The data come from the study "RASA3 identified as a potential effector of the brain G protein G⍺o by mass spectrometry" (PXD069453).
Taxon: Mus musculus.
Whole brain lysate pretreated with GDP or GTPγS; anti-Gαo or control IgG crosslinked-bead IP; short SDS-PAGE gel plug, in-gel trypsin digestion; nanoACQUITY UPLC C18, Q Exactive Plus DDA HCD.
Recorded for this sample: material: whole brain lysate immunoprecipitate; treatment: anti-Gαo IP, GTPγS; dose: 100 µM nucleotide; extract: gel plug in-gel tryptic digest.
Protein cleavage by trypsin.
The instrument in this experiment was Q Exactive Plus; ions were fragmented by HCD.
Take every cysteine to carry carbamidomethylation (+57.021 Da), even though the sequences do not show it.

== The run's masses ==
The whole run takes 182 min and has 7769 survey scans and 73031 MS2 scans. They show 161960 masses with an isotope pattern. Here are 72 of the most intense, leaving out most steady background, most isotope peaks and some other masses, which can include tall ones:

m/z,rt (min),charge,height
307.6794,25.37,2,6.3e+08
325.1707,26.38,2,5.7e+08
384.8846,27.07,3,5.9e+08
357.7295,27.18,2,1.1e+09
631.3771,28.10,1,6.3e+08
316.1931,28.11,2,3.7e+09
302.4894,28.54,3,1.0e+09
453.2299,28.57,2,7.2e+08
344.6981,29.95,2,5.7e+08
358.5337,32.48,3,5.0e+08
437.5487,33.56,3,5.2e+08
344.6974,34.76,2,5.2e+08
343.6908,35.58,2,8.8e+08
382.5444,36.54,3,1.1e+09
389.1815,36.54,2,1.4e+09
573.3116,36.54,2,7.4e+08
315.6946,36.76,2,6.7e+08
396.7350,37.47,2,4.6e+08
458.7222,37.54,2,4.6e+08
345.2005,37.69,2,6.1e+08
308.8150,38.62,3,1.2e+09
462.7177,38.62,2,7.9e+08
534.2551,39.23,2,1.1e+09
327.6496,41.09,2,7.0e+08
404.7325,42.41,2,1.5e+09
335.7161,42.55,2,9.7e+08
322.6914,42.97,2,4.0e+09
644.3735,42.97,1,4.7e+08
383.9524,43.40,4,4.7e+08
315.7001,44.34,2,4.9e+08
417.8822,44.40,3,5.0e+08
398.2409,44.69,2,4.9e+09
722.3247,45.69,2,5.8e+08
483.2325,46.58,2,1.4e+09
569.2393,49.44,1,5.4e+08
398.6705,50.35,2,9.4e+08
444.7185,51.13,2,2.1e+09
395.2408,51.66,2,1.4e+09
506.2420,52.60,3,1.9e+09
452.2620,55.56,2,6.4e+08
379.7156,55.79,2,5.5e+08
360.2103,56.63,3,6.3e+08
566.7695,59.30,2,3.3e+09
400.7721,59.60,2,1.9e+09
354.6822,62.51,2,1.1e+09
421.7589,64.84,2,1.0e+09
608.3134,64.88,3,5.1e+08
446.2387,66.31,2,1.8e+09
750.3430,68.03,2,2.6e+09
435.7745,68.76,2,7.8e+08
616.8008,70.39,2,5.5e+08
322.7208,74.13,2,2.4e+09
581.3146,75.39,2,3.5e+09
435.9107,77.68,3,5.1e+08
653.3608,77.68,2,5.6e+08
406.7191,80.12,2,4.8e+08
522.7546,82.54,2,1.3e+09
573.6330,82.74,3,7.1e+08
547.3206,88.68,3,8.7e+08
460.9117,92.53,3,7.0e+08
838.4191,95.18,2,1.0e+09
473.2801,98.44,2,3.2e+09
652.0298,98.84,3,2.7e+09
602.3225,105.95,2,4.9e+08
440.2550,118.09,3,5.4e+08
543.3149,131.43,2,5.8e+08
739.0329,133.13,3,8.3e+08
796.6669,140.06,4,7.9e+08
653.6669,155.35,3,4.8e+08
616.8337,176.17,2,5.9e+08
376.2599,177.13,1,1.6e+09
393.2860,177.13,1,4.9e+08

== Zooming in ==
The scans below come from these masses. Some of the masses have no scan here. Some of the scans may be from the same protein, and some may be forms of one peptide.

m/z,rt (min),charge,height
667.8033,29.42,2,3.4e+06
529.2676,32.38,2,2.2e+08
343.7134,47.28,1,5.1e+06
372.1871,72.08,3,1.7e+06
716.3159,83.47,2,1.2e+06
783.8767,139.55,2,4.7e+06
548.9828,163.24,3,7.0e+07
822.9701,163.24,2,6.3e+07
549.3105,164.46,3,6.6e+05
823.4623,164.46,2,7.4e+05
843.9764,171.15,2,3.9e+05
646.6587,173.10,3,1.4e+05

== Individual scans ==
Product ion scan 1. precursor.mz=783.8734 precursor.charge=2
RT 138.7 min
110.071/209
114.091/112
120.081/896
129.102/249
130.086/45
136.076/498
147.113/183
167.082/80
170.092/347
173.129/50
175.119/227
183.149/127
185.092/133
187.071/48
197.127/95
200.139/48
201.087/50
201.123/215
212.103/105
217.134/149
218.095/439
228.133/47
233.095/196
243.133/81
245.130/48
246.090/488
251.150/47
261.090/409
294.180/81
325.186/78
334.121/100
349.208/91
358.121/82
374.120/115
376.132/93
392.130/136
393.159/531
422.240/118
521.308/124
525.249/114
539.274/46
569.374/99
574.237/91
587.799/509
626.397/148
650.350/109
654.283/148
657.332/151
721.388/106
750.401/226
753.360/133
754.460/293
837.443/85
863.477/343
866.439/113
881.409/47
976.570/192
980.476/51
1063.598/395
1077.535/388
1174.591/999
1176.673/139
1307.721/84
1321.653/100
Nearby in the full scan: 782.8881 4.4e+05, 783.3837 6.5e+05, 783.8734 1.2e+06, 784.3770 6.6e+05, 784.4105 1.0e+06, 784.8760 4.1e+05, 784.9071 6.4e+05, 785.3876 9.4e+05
Marked peaks: 147.113 = y1 +K; 294.180 = y2 +F; 525.249 = y4 +AC; 654.283 = y5 +E; 753.360 = y6 +V; 866.439 = y7 +L; 980.476 = y8 +N; 1077.535 = y9 +P; 539.274 = y9++; 1174.591 = y10 +P; 587.799 = y10++; 1321.653 = y11 +F; 246.090 = b2 +NM; 393.159 = b3 +F; 129.102 = y1-H2O; 130.086 = y1-NH3; 376.132 = b3-NH3; 218.095 = a2; 200.139 = internal NL-CO; 201.087 = internal EA; 212.103 = internal PN; 217.134 = internal FP-CO; 228.133 = internal NL; 245.130 = internal FP; 325.186 = internal PNL; 422.240 = internal PPNL; 521.308 = internal PPNLV; 650.350 = internal PPNLVE; 120.081 = immonium F
Proposed sequence: NMFPPNLVEACFK
Confidence in the match: 99%
Likely also present: EMMLSIINSSITTK [z=2] - 261.090 = b2; 349.208 = y3; 392.130 = b3; 750.401 = y7; 863.477 = y8; 976.570 = y9; 1063.598 = y10; 1176.673 = y11; 1307.721 = y12

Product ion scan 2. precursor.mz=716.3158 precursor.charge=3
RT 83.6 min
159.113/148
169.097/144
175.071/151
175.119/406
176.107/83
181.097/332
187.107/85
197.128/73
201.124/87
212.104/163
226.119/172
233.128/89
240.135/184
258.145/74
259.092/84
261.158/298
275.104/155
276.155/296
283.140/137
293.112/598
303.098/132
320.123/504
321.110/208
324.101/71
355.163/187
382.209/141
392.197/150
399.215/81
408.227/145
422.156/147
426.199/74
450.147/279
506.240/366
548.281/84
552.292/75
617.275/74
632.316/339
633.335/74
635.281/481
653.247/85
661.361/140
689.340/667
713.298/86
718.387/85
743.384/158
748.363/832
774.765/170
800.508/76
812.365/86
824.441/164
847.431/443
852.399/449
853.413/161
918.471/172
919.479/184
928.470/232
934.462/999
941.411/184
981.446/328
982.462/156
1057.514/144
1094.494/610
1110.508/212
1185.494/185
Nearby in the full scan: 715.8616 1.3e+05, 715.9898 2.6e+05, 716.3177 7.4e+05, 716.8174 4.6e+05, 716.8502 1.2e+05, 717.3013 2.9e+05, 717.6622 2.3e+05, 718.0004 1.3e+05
Marked peaks: 175.119 = y1 +R; 399.215 = y3 +HS; 743.384 = y7; 928.470 = y10 +GGA; 1057.514 = y11 +E; 212.104 = b2 +NP; 283.140 = b3 +A; 382.209 = b4 +V; 853.413 = y9-H2O
Proposed sequence: NPAVMMGAEGMEGGASGSLHSR selected as M+1
Confidence in the match: 80%

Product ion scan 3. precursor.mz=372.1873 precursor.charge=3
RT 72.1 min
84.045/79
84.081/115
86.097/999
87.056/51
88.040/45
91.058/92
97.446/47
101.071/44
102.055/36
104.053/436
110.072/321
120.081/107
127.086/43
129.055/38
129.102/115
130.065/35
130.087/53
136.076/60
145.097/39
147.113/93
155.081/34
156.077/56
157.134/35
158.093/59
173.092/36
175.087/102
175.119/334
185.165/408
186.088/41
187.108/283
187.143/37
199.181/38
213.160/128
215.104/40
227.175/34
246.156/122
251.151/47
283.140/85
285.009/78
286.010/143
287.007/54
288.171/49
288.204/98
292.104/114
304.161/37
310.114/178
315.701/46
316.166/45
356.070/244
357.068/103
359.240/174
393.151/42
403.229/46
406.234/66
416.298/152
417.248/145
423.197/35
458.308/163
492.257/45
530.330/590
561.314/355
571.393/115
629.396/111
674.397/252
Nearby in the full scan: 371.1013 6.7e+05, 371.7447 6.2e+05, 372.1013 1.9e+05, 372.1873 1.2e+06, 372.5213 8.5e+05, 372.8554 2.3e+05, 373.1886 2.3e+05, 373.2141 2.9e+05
Marked peaks: 175.119 = y1 +R; 246.156 = y2 +A; 359.240 = y3 +I; 561.314 = y4 +W[Oxidation]; 674.397 = y5 +L; 406.234 = y6++ +H; 492.257 = y8++ +GD; 158.093 = y1-NH3; 310.114 = internal GDH; 423.197 = internal GDHL; 86.097 = immonium L/I; 88.040 = immonium D; 104.053 = immonium M; 110.072 = immonium H
Proposed sequence: MGDHLW[Oxidation]IAR
Confidence in the match: 90%

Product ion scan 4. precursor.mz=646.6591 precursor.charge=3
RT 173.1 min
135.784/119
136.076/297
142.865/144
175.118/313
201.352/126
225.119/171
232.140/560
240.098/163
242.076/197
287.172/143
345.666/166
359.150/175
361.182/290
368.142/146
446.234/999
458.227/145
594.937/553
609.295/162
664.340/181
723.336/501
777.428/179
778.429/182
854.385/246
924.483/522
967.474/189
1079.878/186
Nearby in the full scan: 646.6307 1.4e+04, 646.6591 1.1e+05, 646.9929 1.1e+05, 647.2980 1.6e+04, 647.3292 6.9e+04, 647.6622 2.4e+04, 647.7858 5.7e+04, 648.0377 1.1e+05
Marked peaks: 175.118 = y1 +R; 446.234 = y4 +PSS; 609.295 = y5 +Y; 723.336 = y6 +N; 854.385 = y7 +M; 967.474 = y8 +L; 359.150 = b4; 458.227 = b5 +V; 242.076 = b3-H2O; 136.076 = immonium Y
Proposed sequence: DSGVVSLIEALMNYPSSR
Confidence in the match: 90%

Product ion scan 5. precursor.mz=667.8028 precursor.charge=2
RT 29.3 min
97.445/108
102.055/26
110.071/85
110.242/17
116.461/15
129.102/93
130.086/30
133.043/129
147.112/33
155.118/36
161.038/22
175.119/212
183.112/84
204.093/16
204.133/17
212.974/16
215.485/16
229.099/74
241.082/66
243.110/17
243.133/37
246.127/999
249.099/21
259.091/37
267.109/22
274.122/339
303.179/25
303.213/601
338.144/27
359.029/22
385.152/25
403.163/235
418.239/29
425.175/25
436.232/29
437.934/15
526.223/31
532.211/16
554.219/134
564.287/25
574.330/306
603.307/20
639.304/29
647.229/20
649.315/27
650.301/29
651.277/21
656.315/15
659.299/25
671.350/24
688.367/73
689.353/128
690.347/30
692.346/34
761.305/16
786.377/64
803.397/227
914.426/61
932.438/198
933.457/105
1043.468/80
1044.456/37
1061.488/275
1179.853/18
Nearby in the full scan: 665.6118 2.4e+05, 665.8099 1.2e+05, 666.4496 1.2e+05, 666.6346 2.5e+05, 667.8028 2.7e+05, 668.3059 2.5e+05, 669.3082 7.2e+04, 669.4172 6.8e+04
Marked peaks: 175.119 = y1 +R; 303.213 = y2 +K; 418.239 = y3 +D; 574.330 = y5 +GV; 688.367 = y6 +N; 803.397 = y7 +N[Deamidated]; 932.438 = y8 +E; 1061.488 = y9 +E; 274.122 = b2 +CL; 403.163 = b3 +E; 532.211 = b4 +E; 647.229 = b5 +N[Deamidated]; 671.350 = y6-NH3; 786.377 = y7-NH3; 914.426 = y8-H2O; 1043.468 = y9-H2O; 1044.456 = y9-NH3; 385.152 = b3-H2O; 133.043 = a1; 246.127 = a2; 241.082 = internal EE-H2O; 243.133 = internal LE; 259.091 = internal EE; 102.055 = immonium E
Proposed sequence: CLEEN[Deamidated]NGVDKR
Confidence in the match: 60%
Alternative assignments: CLEENN[Deamidated]GVDKR 40%

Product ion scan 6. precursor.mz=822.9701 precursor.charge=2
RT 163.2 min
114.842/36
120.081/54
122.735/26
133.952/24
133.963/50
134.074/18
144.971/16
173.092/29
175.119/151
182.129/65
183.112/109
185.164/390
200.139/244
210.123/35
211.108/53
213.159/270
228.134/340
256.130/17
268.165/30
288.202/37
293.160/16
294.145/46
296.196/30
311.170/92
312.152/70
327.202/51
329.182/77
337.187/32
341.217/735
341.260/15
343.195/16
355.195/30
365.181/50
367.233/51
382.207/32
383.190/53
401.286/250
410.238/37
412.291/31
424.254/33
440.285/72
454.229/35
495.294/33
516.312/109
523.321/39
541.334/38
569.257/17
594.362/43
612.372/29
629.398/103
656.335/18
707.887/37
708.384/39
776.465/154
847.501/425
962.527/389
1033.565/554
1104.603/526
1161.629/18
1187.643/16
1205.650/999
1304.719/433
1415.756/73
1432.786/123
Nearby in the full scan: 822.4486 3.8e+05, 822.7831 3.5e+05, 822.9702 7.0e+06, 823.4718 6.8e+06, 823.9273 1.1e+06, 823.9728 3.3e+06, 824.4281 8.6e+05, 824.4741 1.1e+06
Marked peaks: 175.119 = y1 +R; 288.202 = y2 +I; 401.286 = y3 +L; 516.312 = y4 +D; 629.398 = y5 +L; 776.465 = y6 +F; 847.501 = y7 +A; 424.254 = y7++; 962.527 = y8 +D; 1033.565 = y9 +A; 1104.603 = y10 +A; 1205.650 = y11 +T; 1304.719 = y12 +V; 1432.786 = y13 +Q; 213.159 = b2 +IV; 341.217 = b3 +Q; 440.285 = b4 +V; 541.334 = b5 +T; 612.372 = b6 +A; 1187.643 = y11-H2O; 1415.756 = y13-NH3; 707.887 = y13-H2O++; 708.384 = y13-NH3++; 523.321 = b5-H2O; 594.362 = b6-H2O; 185.164 = a2; 412.291 = a4; 173.092 = internal TA; 200.139 = internal VQ-CO; 228.134 = internal VQ; 311.170 = internal QVT-H2O; 327.202 = internal VQV; 329.182 = internal QVT; 343.195 = internal VTAA; 120.081 = immonium F
Proposed sequence: IVQVTAADAFLDLIR
Confidence in the match: 99%

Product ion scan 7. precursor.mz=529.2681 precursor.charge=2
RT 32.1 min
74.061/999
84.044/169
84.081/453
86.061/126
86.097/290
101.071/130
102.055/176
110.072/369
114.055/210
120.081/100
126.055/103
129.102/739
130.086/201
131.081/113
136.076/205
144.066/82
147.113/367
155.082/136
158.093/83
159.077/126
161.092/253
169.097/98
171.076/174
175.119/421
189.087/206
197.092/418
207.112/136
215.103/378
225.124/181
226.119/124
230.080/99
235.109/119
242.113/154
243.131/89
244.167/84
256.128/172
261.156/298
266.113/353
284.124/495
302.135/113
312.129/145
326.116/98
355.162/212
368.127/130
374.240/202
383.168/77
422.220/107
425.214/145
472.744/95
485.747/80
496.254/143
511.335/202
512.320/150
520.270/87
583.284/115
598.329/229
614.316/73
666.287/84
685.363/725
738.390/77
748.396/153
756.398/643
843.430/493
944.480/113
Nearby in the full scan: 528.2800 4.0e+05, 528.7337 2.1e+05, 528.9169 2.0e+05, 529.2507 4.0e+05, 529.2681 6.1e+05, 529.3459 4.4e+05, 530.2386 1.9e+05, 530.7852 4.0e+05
Marked peaks: 147.113 = y1 +K; 261.156 = y2 +N; 374.240 = y3 +L; 598.329 = y5 +SH; 685.363 = y6 +S; 756.398 = y7 +A; 843.430 = y8 +S; 422.220 = y8++; 944.480 = y9 +T; 472.744 = y9++; 114.055 = b1 +[Acetyl]-A; 215.103 = b2 +T; 302.135 = b3 +S; 129.102 = y1-H2O; 130.086 = y1-NH3; 738.390 = y7-H2O; 197.092 = b2-H2O; 284.124 = b3-H2O; 355.162 = b4-H2O; 666.287 = b7-H2O; 86.061 = a1; 131.081 = internal SA-CO; 159.077 = internal SA; 161.092 = internal TS-CO; 171.076 = internal TS-H2O; 189.087 = internal TS; 312.129 = internal SSH; 383.168 = internal ASSH; 425.214 = internal SSHL; 74.061 = immonium T; 84.081 = immonium K-NH3; 86.097 = immonium L/I; 110.072 = immonium H
Proposed sequence: [Acetyl]-ATSASSHLNK
Confidence in the match: 99%

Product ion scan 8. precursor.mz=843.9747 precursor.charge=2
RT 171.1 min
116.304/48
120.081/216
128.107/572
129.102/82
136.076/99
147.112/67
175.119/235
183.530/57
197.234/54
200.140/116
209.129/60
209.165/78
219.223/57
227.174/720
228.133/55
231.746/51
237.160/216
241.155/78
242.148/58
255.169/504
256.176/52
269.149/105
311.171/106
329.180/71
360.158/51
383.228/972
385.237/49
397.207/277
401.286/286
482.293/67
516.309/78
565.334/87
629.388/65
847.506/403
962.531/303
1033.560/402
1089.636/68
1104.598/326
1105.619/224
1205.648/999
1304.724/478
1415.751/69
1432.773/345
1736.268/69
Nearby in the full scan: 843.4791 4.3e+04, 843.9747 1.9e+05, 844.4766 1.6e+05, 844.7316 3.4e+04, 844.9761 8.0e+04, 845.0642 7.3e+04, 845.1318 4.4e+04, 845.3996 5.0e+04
Compared with scan 6, the neutral mass is about 42.01 Da heavier. Recurring here: scan 6's y5, y7, y8, y9, y10, y11, y12 and y13. Shifted by that mass: scan 6's b2 to 255.169, b3 to 383.228, b4 to 482.293.
Marked peaks: 175.119 = y1 +R; 401.286 = y3 +LI; 516.309 = y4 +D; 629.388 = y5 +L; 847.506 = y7 +AF; 962.531 = y8 +D; 1033.560 = y9 +A; 1104.598 = y10 +A; 1205.648 = y11 +T; 1304.724 = y12 +V; 1432.773 = y13 +Q; 255.169 = b2 +[Acetyl]-IV; 383.228 = b3 +Q; 482.293 = b4 +V; 1415.751 = y13-NH3; 237.160 = b2-H2O; 565.334 = b5-H2O; 128.107 = a1; 227.174 = a2; 200.140 = internal VQ-CO; 228.133 = internal VQ; 311.171 = internal QVT-H2O; 329.180 = internal QVT; 120.081 = immonium F
Proposed sequence: [Acetyl]-IVQVTAADAFLDLIR
Confidence in the match: 75%

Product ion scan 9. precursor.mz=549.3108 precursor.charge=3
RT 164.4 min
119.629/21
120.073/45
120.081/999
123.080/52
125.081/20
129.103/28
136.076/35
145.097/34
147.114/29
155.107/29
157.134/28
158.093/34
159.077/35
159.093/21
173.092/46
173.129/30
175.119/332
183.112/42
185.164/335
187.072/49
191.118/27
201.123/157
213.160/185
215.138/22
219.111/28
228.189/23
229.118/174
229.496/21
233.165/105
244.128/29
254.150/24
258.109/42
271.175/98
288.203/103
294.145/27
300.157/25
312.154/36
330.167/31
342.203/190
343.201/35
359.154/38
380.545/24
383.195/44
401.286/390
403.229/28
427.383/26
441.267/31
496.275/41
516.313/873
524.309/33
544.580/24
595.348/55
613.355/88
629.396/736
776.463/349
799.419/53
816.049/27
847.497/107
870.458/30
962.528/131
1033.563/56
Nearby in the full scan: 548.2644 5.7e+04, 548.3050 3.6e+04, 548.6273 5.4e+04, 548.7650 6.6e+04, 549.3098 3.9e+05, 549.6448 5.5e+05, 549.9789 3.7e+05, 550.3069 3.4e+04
Relative to scan 6, this peptide measures about 0.98 Da heavier. Recurring here: scan 6's y2, y3, y4, y5, y6, y7, y8 and y9. Shifted by that mass: that scan's b3 to 342.203, b4 to 441.267, b6 to 613.355.
Marked peaks: 175.119 = y1 +R; 288.203 = y2 +I; 401.286 = y3 +L; 516.313 = y4 +D; 629.396 = y5 +L; 776.463 = y6 +F; 847.497 = y7 +A; 962.528 = y8 +D; 1033.563 = y9 +A; 213.160 = b2 +IV; 342.203 = b3 +Q[Deamidated]; 441.267 = b4 +V; 613.355 = b6 +TA; 799.419 = b8 +AD; 870.458 = b9 +A; 158.093 = y1-NH3; 271.175 = y2-NH3; 524.309 = b5-H2O; 595.348 = b6-H2O; 185.164 = a2; 145.097 = internal TA-CO; 159.077 = internal AD-CO; 173.092 = internal TA; 173.129 = internal VT-CO; 183.112 = internal VT-H2O; 187.072 = internal AD; 191.118 = internal AF-CO; 201.123 = internal VT; 219.111 = internal AF; 229.118 = internal VQ[Deamidated]; 244.128 = internal TAA; 258.109 = internal AAD; 312.154 = internal Q[Deamidated]VT-H2O; 330.167 = internal Q[Deamidated]VT; 359.154 = internal TAAD; 120.081 = immonium F
Proposed sequence: IVQ[Deamidated]VTAADAFLDLIR
Confidence in the match: 99%

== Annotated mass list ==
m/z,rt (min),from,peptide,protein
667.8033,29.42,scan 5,CLEEN[Deamidated]NGVDKR (site uncertain),Slc1a3 (or a close relative)
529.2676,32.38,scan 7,[Acetyl]-ATSASSHLNK,Glul
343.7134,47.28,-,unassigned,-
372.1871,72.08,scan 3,MGDHLW[Oxidation]IAR,Glul
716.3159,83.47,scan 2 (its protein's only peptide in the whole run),NPAVMMGAEGMEGGASGSLHSR selected as M+1 (uncertain),"Hecw2, if the peptide is right (rests on one peptide)"
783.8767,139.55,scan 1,NMFPPNLVEACFK,Slc1a3 (or a close relative)
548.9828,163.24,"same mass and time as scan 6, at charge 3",IVQVTAADAFLDLIR,Slc1a3
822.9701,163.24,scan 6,IVQVTAADAFLDLIR,Slc1a3
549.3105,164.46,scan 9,IVQ[Deamidated]VTAADAFLDLIR,Slc1a3
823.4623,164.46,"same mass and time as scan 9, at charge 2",IVQ[Deamidated]VTAADAFLDLIR,Slc1a3
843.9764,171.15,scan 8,[Acetyl]-IVQVTAADAFLDLIR (uncertain),"Slc1a3, if the peptide is right"
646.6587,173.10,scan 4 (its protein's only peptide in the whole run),DSGVVSLIEALMNYPSSR,Gprasp2 (rests on one peptide)

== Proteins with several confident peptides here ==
- Scans 1, 5, 6 and 9: 3 peptides of Excitatory amino acid transporter 1 (Slc1a3, P56564). These scans cover residues 161-188 and 375-385 of its 543 residues. 2 of the peptides could also come from a close relative. Scan 8 may belong here too.
- Scans 3 and 7: 2 peptides of Glutamine synthetase (Glul, P15105). These scans cover residues 2-11 and 214-222 of its 373 residues.